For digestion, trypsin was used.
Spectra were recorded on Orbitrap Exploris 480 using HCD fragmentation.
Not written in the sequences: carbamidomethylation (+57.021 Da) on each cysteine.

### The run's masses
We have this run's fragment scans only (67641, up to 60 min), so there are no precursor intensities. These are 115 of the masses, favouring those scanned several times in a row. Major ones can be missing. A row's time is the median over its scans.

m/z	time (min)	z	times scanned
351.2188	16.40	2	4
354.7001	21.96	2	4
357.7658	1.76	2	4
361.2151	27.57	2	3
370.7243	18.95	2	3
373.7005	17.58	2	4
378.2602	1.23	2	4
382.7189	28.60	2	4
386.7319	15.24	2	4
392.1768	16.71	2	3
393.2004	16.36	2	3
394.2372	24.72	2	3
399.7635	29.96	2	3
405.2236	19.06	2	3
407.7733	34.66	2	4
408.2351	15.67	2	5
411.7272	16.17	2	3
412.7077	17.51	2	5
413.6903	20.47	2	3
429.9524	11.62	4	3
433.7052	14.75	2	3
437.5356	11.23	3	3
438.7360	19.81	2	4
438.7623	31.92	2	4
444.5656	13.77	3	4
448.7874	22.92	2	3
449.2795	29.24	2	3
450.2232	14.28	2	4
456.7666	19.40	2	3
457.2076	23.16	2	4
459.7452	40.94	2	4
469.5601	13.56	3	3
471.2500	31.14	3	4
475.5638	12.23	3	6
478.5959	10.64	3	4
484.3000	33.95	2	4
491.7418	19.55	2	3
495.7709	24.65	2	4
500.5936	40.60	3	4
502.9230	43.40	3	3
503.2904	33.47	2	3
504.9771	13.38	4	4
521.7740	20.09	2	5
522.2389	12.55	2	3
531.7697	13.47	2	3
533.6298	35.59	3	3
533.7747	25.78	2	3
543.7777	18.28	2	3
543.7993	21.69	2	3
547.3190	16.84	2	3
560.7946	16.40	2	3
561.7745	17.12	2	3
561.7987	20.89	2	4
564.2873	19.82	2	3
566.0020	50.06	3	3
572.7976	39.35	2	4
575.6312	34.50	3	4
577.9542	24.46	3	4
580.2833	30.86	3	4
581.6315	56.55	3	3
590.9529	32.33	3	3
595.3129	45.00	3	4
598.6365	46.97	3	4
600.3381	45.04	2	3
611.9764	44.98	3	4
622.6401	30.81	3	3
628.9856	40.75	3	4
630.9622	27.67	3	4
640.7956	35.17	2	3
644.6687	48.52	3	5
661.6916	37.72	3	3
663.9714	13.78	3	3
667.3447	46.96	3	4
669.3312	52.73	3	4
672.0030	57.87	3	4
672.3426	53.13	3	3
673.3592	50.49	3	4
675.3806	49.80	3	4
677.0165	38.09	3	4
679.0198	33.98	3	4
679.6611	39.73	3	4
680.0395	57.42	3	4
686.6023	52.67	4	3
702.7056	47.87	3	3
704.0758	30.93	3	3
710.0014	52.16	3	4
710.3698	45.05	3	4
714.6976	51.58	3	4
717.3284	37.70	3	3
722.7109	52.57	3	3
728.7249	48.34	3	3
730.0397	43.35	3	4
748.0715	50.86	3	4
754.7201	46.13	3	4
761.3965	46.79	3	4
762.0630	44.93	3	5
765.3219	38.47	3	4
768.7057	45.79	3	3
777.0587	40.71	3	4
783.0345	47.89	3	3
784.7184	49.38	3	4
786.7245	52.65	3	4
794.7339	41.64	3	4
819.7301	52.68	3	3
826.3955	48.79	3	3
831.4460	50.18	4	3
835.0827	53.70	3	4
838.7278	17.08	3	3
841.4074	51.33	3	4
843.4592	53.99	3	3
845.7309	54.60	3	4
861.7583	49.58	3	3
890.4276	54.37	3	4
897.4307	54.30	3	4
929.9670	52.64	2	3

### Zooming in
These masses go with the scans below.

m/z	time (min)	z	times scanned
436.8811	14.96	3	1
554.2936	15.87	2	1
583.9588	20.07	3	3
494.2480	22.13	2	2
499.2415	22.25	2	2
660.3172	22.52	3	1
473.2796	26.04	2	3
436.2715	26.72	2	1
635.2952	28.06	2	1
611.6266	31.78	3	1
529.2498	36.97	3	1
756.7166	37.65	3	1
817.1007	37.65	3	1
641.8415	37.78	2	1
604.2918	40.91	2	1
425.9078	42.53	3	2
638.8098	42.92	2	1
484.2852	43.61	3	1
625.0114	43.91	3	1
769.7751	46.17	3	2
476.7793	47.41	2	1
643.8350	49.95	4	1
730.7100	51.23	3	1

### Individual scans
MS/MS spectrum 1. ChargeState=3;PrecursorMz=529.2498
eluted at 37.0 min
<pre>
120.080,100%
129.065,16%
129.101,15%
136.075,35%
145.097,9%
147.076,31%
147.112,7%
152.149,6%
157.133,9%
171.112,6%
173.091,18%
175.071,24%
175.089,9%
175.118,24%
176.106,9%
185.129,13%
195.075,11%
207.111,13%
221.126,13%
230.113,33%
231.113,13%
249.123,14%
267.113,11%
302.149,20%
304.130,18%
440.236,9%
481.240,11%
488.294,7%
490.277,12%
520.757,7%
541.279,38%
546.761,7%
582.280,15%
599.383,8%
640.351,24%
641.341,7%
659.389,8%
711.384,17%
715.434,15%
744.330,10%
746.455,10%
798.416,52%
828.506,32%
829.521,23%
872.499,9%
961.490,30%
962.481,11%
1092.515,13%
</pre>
Proposed peptide: SSFTAMYSAVTQHR
Estimated confidence: 90%
Other candidates: none in contention
Fragment assignments: F immonium 120.080, y7 798.416, y4 541.279, Y immonium 136.075, internal-TQ 230.113, a2 147.076, y8 961.490, b2 175.071, y1 175.118, y5 640.351, b3-H2O 304.130, internal-TA 173.091, y6 711.384, y10++ 582.280, internal-FT 249.123, internal-FT-H2O 231.113, y9 1092.515, internal-FT-CO 221.126, y8++ 481.240, y3 440.236, internal-TA-CO 145.097, y9++ 546.761, internal-AV 171.112

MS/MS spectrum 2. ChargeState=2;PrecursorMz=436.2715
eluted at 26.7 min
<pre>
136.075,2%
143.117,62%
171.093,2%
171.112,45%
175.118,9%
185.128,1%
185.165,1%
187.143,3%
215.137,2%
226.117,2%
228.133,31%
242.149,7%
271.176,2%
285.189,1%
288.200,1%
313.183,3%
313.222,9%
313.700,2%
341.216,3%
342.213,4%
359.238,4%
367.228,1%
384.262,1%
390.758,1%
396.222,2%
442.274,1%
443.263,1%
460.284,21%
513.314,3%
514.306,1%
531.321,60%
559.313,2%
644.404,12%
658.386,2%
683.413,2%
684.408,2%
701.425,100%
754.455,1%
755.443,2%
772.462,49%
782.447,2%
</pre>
Proposed peptide: VAGLATALR
Estimated confidence: 99%
Other candidates: none in contention
Fragment assignments: y7 701.425, a2 143.117, y5 531.321, y8 772.462, b2 171.112, b3 228.133, y4 460.284, y6 644.404, y1 175.118, a4 313.222, internal-AGL 242.149, y3-NH3 342.213, y3 359.238, internal-AGLA 313.183, y5-H2O 513.314, b4 341.216, y2-NH3 271.176, y7-H2O 683.413, y6-H2O++ 313.700, y2 288.200, y8-H2O 754.455, y4-H2O 442.274, internal-LA 185.128

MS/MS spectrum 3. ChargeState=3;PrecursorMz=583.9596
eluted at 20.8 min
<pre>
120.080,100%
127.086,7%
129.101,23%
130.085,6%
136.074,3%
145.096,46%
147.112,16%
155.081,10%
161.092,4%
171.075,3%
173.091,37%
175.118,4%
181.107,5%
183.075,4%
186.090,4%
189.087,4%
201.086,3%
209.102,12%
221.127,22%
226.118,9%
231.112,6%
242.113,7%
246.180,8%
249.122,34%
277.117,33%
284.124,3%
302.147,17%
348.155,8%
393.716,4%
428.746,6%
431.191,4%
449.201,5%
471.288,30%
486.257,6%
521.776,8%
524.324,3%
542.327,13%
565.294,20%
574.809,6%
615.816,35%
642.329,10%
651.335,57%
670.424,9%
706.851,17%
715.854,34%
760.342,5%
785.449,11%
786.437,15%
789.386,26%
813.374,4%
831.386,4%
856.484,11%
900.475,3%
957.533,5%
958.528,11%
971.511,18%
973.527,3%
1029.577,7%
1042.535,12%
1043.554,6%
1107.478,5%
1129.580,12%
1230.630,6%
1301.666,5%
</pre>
Proposed peptide: ATFEATSADADKAPQVK
Estimated confidence: 99%
Other candidates: none in contention
Fragment assignments: F immonium 120.080, y13++ 651.335, a2 145.096, b2 173.091, y12++ 615.816, y14++ 715.854, internal-TF 249.122, internal-FE 277.117, y4 471.288, y15++ 789.386, y1-H2O 129.101, internal-TF-CO 221.127, y11++ 565.294, y9 971.511, b3-H2O 302.147, y14-H2O++ 706.851, y1 147.112, y5 542.327, y10 1042.535, y11 1129.580, y8 856.484, y7 785.449, b2-H2O 155.081, y13-H2O++ 642.329, internal-PQ 226.118, y6 670.424, y2 246.180, y10++ 521.776, internal-FEA 348.155, y1-NH3 130.085, internal-TF-H2O 231.112, y12 1230.630, y8++ 428.746, y9++ 486.257, y13 1301.666, b4 449.201, internal-EA-H2O 183.075, internal-TS-CO 161.092, internal-TS 189.087, b4-H2O 431.191, internal-EA 201.086, internal-TS-H2O 171.075

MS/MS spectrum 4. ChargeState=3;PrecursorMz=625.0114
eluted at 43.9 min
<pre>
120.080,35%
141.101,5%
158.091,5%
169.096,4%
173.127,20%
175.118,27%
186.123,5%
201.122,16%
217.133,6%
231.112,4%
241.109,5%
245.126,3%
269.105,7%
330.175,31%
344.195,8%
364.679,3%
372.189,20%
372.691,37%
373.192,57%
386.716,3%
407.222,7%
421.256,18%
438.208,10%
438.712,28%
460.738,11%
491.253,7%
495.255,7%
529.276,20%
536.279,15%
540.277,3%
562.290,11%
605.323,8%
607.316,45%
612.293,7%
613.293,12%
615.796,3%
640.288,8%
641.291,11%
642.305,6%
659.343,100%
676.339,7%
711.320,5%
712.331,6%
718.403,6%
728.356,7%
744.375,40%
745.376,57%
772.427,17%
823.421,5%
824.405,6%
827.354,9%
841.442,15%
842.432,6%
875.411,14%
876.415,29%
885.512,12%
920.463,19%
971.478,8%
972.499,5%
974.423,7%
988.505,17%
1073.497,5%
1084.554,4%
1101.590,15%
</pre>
Proposed peptide: DKQLENLFILPASQTR
Estimated confidence: 99%
Other candidates: none in contention
Fragment assignments: y6 659.343, F immonium 120.080, y6++ 330.175, y1 175.118, b3 372.189, y7 772.427, b8 988.505, b9 1101.590, b7 841.442, y8 885.512, y5 562.290, a3 344.195, b8-NH3 971.478, b6 728.356, y4 491.253, b7-NH3 824.405, b7-H2O 823.421, b6-NH3 711.320, y1-NH3 158.091, b9-NH3 1084.554, y7++ 386.716, b6++ 364.679

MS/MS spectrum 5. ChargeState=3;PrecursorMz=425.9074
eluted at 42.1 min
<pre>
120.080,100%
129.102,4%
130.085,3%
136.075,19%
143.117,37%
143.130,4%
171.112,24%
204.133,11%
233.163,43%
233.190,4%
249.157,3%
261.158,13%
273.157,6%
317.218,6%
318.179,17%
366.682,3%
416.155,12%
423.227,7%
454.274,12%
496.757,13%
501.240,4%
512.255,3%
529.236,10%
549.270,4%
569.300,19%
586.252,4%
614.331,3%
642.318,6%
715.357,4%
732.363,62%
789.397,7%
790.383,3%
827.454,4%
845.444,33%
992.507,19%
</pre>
Proposed peptide: IGLFLYDHLGK
Estimated confidence: 99%
Other candidates: none in contention
Fragment assignments: F immonium 120.080, y6 732.363, internal-LF-CO 233.163, a2 143.117, y7 845.444, b2 171.112, y5 569.300, Y immonium 136.075, y8 992.507, internal-GLF 318.179, y8++ 496.757, internal-LF 261.158, y4 454.274, internal-YDH 416.155, y2 204.133, internal-LYDH 529.236, y7++ 423.227, y3 317.218, y1-H2O 129.102, y6++ 366.682, y1-NH3 130.085

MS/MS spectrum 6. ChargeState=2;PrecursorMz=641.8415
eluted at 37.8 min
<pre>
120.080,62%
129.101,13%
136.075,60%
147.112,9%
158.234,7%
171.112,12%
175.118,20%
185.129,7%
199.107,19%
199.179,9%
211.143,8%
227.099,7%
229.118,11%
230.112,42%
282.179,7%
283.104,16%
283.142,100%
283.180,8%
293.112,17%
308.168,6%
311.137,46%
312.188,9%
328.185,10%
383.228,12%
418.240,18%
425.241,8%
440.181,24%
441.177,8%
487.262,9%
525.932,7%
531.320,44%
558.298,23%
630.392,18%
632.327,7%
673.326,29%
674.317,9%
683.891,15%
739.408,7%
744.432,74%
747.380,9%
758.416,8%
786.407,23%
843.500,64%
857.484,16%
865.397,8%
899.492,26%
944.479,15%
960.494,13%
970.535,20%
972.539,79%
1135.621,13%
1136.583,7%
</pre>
Proposed peptide: FYEVNVISGVR
Estimated confidence: 99%
Other candidates: none in contention
Fragment assignments: a2 283.142, y9 972.539, y7 744.432, y8 843.500, F immonium 120.080, Y immonium 136.075, b2 311.137, y5 531.320, b3 440.181, y1 175.118, y6 630.392, y4 418.240, internal-YE 293.112, y10 1135.621, internal-EV 229.118

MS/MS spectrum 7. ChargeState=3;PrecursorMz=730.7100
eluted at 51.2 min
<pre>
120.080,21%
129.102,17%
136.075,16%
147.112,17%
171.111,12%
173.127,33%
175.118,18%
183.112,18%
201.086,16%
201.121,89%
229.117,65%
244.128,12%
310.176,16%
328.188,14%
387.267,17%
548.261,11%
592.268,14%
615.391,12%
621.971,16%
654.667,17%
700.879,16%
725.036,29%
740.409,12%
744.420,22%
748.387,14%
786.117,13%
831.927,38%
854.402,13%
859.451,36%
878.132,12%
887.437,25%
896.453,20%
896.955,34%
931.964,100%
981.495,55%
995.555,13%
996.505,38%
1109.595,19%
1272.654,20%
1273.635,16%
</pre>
Proposed peptide: EVVAEFDKYLHDELDLVR
Estimated confidence: 99%
Other candidates: none in contention
Fragment assignments: y15++ 931.964, a2 201.121, b2 229.117, y16++ 981.495, y8 996.505, y13++ 831.927, y7 859.451, y14++ M+1 896.955, p-NH3+++ 725.036, y14-H2O++ 887.437, y6 744.420, F immonium 120.080, y14++ 896.453, y10 1272.654, y9 1109.595, y1 175.118, y3 387.267, y16+++ 654.667, y11++ 700.879, internal-AE 201.086, Y immonium 136.075, b3-H2O 310.176, b3 328.188, internal-VA 171.111, y5 615.391, internal-DK 244.128

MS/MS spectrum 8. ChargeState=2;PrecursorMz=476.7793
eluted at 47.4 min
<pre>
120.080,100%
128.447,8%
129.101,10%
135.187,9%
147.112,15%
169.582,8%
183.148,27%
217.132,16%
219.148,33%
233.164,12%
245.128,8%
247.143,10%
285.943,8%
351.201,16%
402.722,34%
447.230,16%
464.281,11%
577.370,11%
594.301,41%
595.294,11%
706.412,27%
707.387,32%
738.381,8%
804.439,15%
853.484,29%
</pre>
Proposed peptide: VFELLGFK
Estimated confidence: 99%
Other candidates: none in contention
Fragment assignments: F immonium 120.080, a2 219.148, y7 853.484, y6 706.412, y3 351.201, y1 147.112, y4 464.281, y5 577.370, y1-H2O 129.101, b2 247.143

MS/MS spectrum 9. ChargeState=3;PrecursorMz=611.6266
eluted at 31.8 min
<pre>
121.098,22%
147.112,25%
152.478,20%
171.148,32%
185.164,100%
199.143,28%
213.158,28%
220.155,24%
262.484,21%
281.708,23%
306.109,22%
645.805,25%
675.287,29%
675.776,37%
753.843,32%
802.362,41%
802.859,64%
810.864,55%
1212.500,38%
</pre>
Proposed peptide: unknown

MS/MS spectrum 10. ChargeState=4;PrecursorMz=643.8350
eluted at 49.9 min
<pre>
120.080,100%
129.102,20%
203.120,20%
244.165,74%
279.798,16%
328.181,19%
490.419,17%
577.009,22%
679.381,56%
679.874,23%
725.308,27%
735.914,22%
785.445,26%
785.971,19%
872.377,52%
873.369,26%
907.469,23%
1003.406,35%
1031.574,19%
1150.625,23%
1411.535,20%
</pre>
Proposed peptide: MHGLGNDFMVLDLVSQHAHILPK
Estimated confidence: 90%
Other candidates: none in contention
Fragment assignments: F immonium 120.080, y2 244.165, y12++ 679.381, b8 872.377, b9 1003.406, b7 725.308, y14++ 785.445, y13++ 735.914, y1-H2O 129.102

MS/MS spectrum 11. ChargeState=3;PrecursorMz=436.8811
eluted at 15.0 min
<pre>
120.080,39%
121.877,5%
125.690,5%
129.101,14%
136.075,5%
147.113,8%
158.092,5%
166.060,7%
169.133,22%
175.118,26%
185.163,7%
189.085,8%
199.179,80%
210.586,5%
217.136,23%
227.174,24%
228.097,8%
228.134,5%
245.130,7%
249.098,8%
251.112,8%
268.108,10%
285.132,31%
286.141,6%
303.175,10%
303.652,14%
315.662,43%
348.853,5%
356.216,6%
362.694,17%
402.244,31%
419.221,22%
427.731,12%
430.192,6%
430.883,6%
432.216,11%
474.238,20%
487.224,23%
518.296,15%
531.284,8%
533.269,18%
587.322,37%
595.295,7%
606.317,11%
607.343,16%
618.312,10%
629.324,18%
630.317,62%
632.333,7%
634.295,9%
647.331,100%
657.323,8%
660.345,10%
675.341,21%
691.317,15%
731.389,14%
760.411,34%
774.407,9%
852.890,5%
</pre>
Proposed peptide: SRGEGFGSEVQR
Estimated confidence: 99%
Other candidates: none in contention
Fragment assignments: F immonium 120.080, y3 402.244, y1 175.118, b5 487.224, y6 675.341, b7 691.317, y2 303.175, y5 618.312, b6 634.295, y4 531.284, y6-H2O 657.323, p-H2O+++ 430.883, y1-NH3 158.092

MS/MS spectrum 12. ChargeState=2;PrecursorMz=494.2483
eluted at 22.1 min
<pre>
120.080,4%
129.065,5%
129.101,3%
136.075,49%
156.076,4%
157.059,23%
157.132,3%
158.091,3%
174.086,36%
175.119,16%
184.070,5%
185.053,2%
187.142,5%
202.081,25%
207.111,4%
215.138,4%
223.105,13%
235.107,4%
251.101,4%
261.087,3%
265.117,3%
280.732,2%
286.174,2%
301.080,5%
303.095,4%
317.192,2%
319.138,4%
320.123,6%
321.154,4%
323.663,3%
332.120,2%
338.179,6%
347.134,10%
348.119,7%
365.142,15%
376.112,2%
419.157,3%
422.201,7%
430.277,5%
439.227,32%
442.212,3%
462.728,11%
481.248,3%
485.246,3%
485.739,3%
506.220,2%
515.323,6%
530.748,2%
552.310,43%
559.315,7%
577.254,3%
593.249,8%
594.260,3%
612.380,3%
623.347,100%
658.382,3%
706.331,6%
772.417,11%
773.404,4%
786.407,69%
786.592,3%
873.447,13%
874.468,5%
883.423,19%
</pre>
Proposed peptide: NSYAITYR
Estimated confidence: 99%
Other candidates: none in contention
Fragment assignments: y5 623.347, y6 786.407, Y immonium 136.075, y4 552.310, a2 174.086, y3 439.227, b2 202.081, y1 175.119, b3 365.142, internal-SY-CO 223.105, y7 873.447, b3-H2O 347.134, y3-NH3 422.201, b3-NH3 348.119, y2 338.179, b2-H2O 184.070, internal-IT-CO 187.142, internal-SY 251.101, internal-YA 235.107, internal-YA-CO 207.111, y2-NH3 321.154, internal-IT 215.138, b4-NH3 419.157, p-NH3++ 485.739, y1-NH3 158.091, p-H2O++ 485.246, internal-TY 265.117, b2-NH3 185.053, internal-AIT 286.174

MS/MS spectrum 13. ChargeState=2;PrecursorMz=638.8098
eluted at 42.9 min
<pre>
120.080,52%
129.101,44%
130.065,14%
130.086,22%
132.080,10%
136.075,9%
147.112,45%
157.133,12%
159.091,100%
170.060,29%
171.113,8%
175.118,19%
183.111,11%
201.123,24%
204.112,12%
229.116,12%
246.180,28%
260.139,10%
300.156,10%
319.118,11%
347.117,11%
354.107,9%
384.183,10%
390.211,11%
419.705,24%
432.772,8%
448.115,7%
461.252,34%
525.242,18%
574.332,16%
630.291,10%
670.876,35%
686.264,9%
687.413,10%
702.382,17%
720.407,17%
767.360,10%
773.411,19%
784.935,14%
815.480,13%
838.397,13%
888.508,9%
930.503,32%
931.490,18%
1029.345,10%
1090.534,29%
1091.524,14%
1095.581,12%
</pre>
Proposed peptide: WCDQLIAGWK
Estimated confidence: 99%
Other candidates: none in contention
Fragment assignments: W immonium 159.091, y1 147.112, y1-H2O 129.101, y4 461.252, y8 930.503, y9 1090.534, y1-NH3 130.086, y5 574.332, y7 815.480, b2 347.117, a2 319.118, y3 390.211, p-NH3++ 630.291, y6 687.413, b5-NH3 686.264

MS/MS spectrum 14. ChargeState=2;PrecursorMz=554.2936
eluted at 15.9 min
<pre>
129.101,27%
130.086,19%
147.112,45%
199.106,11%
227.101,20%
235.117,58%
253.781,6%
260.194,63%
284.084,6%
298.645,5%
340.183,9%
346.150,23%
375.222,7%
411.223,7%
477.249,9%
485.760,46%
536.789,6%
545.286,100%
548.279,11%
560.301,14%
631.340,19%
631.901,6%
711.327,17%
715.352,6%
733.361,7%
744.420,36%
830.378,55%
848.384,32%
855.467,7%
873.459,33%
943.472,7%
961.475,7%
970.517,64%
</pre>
Proposed peptide: HPELAGQDLK
Estimated confidence: 99%
Other candidates: none in contention
Fragment assignments: p-H2O++ 545.286, y9 970.517, y2 260.194, b2 235.117, b8-H2O 830.378, y9++ 485.760, y1 147.112, y7 744.420, y8 873.459, b8 848.384, y1-H2O 129.101, b3-H2O 346.150, internal-PE 227.101, y1-NH3 130.086, y6 631.340, y5 560.301, internal-PE-CO 199.106, b5 548.279, internal-PEL 340.183, b4 477.249, b9 961.475, b9-H2O 943.472, internal-PELA 411.223, b7 733.361, y3 375.222, b7-H2O 715.352

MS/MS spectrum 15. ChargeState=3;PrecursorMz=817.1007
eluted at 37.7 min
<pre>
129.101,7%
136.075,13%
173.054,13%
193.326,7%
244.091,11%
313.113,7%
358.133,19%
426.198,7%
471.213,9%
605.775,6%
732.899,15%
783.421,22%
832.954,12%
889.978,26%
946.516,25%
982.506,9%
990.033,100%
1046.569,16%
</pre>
Proposed peptide: no confident match

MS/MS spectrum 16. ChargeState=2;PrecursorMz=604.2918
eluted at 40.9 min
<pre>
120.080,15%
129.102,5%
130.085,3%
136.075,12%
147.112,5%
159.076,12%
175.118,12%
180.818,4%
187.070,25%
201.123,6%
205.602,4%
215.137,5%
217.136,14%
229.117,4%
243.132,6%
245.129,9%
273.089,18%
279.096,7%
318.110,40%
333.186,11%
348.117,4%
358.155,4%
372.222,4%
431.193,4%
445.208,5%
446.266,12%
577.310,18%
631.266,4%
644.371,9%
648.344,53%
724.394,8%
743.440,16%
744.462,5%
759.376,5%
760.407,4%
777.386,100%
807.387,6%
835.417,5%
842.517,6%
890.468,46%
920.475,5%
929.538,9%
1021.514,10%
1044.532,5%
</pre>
Proposed peptide: DAMIEAMIASR
Estimated confidence: 99%
Other candidates: none in contention
Fragment assignments: y7 777.386, y6 648.344, y8 890.468, b3 318.110, b2 187.070, y5 577.310, internal-MI-CO 217.136, y1 175.118, a2 159.076, y4 446.266, y3 333.186, y9 1021.514, internal-MI 245.129, internal-IE 243.132, y7-H2O 759.376, internal-IE-CO 215.137, internal-AMIE 445.208, b6 631.266, b4 431.193

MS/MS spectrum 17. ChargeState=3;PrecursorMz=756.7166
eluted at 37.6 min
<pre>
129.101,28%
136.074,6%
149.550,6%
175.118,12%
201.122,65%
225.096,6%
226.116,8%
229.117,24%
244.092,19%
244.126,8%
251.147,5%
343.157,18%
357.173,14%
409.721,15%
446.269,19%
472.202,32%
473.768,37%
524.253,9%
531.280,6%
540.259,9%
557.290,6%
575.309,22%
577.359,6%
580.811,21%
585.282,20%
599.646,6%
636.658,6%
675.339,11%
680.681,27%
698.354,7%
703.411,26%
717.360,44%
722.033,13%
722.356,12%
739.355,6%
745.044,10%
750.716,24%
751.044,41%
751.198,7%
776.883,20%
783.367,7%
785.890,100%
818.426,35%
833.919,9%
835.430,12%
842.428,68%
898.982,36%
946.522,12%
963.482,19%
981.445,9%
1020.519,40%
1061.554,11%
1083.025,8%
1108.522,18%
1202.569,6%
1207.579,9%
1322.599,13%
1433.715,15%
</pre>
Proposed peptide: DLNELLHSADVDKDKEALSR
Estimated confidence: 90%
Other candidates: none in contention
Fragment assignments: y14++ 785.890, y15++ 842.428, a2 201.122, y13++ 717.360, p-NH3+++ 751.044, y18++ 1020.519, y8++ 473.768, y16++ 898.982, y7 818.426, b4 472.202, y18+++ 680.681, y6 703.411, b2 229.117, p-H2O+++ 750.716, y5 575.309, y10++ 580.811, b5 585.282, y14-H2O++ 776.883, y4 446.269, internal-NE 244.092, y17++ 963.482, b10 1108.522, b3 343.157, y7++ 409.721, y13 1433.715, internal-LNE 357.173, b12 1322.599, b7 835.430, y8 946.522, y1 175.118, y9 1061.554, b11 1207.579, y15-NH3++ 833.919, internal-DK 244.126, b14++ 783.367, b6 698.354, y9++ 531.280, y5-H2O 557.290, internal-HS 225.096, internal-LH 251.147

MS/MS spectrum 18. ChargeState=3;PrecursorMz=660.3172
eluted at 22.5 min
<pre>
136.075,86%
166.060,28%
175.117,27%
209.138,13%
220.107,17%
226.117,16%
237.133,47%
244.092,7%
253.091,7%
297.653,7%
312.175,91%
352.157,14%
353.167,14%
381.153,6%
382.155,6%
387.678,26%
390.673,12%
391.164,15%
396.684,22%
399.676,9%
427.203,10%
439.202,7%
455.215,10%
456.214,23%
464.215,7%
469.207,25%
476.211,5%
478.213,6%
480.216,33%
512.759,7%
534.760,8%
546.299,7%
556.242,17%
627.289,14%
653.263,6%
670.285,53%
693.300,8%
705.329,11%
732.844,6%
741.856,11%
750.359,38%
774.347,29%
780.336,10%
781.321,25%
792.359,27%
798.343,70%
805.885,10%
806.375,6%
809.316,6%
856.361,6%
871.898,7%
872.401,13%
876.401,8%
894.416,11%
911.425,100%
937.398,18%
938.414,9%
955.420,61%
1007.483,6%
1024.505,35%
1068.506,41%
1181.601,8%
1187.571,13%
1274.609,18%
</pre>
Proposed peptide: VHDQPQSYILQNEDHR
Estimated confidence: 99%
Other candidates: none in contention
Fragment assignments: y7 911.425, y2 312.175, Y immonium 136.075, y6 798.343, b8 955.420, y5 670.285, b2 237.133, b9 1068.506, y12++ 750.359, y8 1024.505, b4 480.216, b7-H2O 774.347, b7 792.359, y1 175.117, b7-H2O++ 387.678, b8-H2O++ 469.207, y6-NH3 781.321, y7++ 456.214, b7++ 396.684, y10 1274.609, y4 556.242, internal-QP 226.117, y6-NH3++ 391.164, y15+++ 627.289, b3 352.157, b6++ 353.167, a2 209.138, y9 1187.571, y14++ M+1 872.401, y6-H2O++ 390.673, b6 705.329, y6-H2O 780.336, y3 427.203, y6++ 399.676, b9++ 534.760, internal-DQ 244.092, internal-HD 253.091, y8++ 512.759, y14++ 871.898, y8-NH3 1007.483, b8++ 478.213, y5-NH3 653.263, internal-PQSY 476.211

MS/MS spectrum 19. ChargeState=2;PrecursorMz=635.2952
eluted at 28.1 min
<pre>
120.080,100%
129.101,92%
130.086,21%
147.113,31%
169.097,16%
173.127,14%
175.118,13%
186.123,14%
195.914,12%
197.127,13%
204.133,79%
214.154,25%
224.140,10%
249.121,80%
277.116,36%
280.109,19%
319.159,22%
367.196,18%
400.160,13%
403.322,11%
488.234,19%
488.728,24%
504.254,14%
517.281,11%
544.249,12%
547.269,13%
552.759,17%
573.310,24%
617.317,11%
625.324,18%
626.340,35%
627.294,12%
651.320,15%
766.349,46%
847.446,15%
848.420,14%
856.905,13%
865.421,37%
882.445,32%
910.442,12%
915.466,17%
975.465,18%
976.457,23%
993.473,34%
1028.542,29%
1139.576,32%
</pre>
Proposed peptide: FEQVDFHYGK
Estimated confidence: 90%
Other candidates: none in contention
Fragment assignments: F immonium 120.080, y1-H2O 129.101, a2 249.121, y2 204.133, b6 766.349, y7 865.421, b2 277.116, y8 993.473, y1 147.113, y8-NH3++ 488.728, y8-NH3 976.457, y1-NH3 130.086, y8-H2O++ 488.234, y8-H2O 975.465, y3 367.196, y9-H2O++ 552.759, y5 651.320, b4 504.254, y2-H2O 186.123, internal-DFH 400.160

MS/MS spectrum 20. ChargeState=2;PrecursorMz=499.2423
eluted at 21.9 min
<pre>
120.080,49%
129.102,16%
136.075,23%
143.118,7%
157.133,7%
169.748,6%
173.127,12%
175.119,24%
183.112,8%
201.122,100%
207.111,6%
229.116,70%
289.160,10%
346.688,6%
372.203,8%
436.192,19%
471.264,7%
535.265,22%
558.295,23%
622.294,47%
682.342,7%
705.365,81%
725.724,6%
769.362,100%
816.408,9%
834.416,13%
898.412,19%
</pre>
Proposed peptide: VEFSVM(ox)NR
Estimated confidence: 99%
Other candidates: none in contention
Fragment assignments: a2 201.122, y6 769.362, y6-CH4SO 705.365, b2 229.116, F immonium 120.080, y5 622.294, y1 175.119, y5-CH4SO 558.295, y4 535.265, y7 898.412, y3 436.192, y2 289.160, y4-CH4SO 471.264

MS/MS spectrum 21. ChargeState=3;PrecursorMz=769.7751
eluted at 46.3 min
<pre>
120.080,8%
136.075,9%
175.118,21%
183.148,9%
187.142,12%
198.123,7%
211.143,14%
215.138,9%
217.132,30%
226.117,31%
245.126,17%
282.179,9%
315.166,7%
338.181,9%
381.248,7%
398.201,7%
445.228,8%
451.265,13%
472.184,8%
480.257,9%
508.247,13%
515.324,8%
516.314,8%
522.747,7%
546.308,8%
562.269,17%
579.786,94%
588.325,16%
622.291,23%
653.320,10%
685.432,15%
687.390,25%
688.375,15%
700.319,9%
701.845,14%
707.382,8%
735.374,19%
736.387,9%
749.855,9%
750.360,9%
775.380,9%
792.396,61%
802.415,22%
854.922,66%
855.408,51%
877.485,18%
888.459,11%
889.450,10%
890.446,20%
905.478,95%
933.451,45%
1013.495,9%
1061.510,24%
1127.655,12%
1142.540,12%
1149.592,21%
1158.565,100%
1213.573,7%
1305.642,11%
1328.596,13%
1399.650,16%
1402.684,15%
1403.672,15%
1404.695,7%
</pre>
Proposed peptide: LRPGGTIIEATAGNTGLGLALVGR
Estimated confidence: 60%
Other candidates: none in contention
Fragment assignments: y1 175.118, y7 685.432, y12 1127.655, y5 515.324, b11-H2O++ 546.308
Probable second peptide in the scan: LTNSLAPLVADAESTHGDLLDR/3 at m/z 770.06, with b2 215.138, y4 516.314, y9 1013.495, y10 1142.540, y11 1213.573, y13 1399.650

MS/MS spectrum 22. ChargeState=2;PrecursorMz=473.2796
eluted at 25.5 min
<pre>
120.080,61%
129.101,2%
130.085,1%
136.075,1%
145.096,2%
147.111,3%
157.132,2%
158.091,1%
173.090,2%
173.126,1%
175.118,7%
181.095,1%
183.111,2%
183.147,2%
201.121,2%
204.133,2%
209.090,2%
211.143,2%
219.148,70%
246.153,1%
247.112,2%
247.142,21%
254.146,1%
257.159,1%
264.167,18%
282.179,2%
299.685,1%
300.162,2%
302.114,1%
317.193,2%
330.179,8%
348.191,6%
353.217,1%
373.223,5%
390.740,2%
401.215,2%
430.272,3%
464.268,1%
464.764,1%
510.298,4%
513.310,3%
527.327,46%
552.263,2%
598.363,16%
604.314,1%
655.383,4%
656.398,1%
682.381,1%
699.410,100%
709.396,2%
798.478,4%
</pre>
Proposed peptide: FVTAPIAAR
Estimated confidence: 99%
Other candidates: none in contention
Fragment assignments: y7 699.410, a2 219.148, F immonium 120.080, y5 527.327, b2 247.142, y5++ 264.167, y6 598.363, b3-H2O 330.179, y1 175.118, b3 348.191, y8 798.478, y5-NH3 510.298, y4 430.272, internal-VT 201.121, y3 317.193, internal-TA 173.090, internal-PI 211.143, internal-PI-CO 183.147, b4-H2O 401.215, internal-TA-CO 145.096, y8-H2O++ 390.740, internal-API 282.179, internal-VT-H2O 183.111, y3-NH3 300.162, internal-VT-CO 173.126, internal-APIA 353.217, p-NH3++ 464.764, b7-H2O 682.381, y6++ 299.685, y2 246.153, p-H2O++ 464.268, y1-NH3 158.091

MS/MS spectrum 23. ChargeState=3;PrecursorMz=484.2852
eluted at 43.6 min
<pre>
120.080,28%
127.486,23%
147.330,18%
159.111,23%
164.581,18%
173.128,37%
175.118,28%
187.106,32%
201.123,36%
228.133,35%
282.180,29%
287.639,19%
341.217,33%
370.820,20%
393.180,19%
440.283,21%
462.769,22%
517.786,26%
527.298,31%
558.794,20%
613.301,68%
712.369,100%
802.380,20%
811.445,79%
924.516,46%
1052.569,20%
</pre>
Proposed peptide: ISVVQLVVSVHDR
Estimated confidence: 99%
Other candidates: none in contention
Fragment assignments: y6 712.369, y7 811.445, y5 613.301, y8 924.516, a2 173.128, b2 201.123, internal-VQ 228.133, internal-VQL 341.217, internal-SV 187.106, b3-H2O 282.180, y1 175.118, y9-H2O++ 517.786, internal-SV-CO 159.111, y8++ 462.769, internal-VVQL 440.283, y9 1052.569

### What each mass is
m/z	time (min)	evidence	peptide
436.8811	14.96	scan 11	SRGEGFGSEVQR
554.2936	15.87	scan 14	HPELAGQDLK
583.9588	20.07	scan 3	ATFEATSADADKAPQVK
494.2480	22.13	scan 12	NSYAITYR
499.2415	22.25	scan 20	VEFSVM(ox)NR
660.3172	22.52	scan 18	VHDQPQSYILQNEDHR
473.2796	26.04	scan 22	FVTAPIAAR
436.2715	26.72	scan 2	VAGLATALR
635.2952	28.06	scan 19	FEQVDFHYGK
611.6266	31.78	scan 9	unassigned
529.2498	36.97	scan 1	SSFTAMYSAVTQHR
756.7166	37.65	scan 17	DLNELLHSADVDKDKEALSR
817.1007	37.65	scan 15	unassigned
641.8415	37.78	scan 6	FYEVNVISGVR
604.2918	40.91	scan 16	DAMIEAMIASR
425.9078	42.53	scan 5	IGLFLYDHLGK
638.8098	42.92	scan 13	WCDQLIAGWK
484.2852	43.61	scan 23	ISVVQLVVSVHDR
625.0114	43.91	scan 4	DKQLENLFILPASQTR
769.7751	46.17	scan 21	LRPGGTIIEATAGNTGLGLALVGR (uncertain)
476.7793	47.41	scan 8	VFELLGFK
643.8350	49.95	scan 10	MHGLGNDFMVLDLVSQHAHILPK
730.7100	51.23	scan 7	EVVAEFDKYLHDELDLVR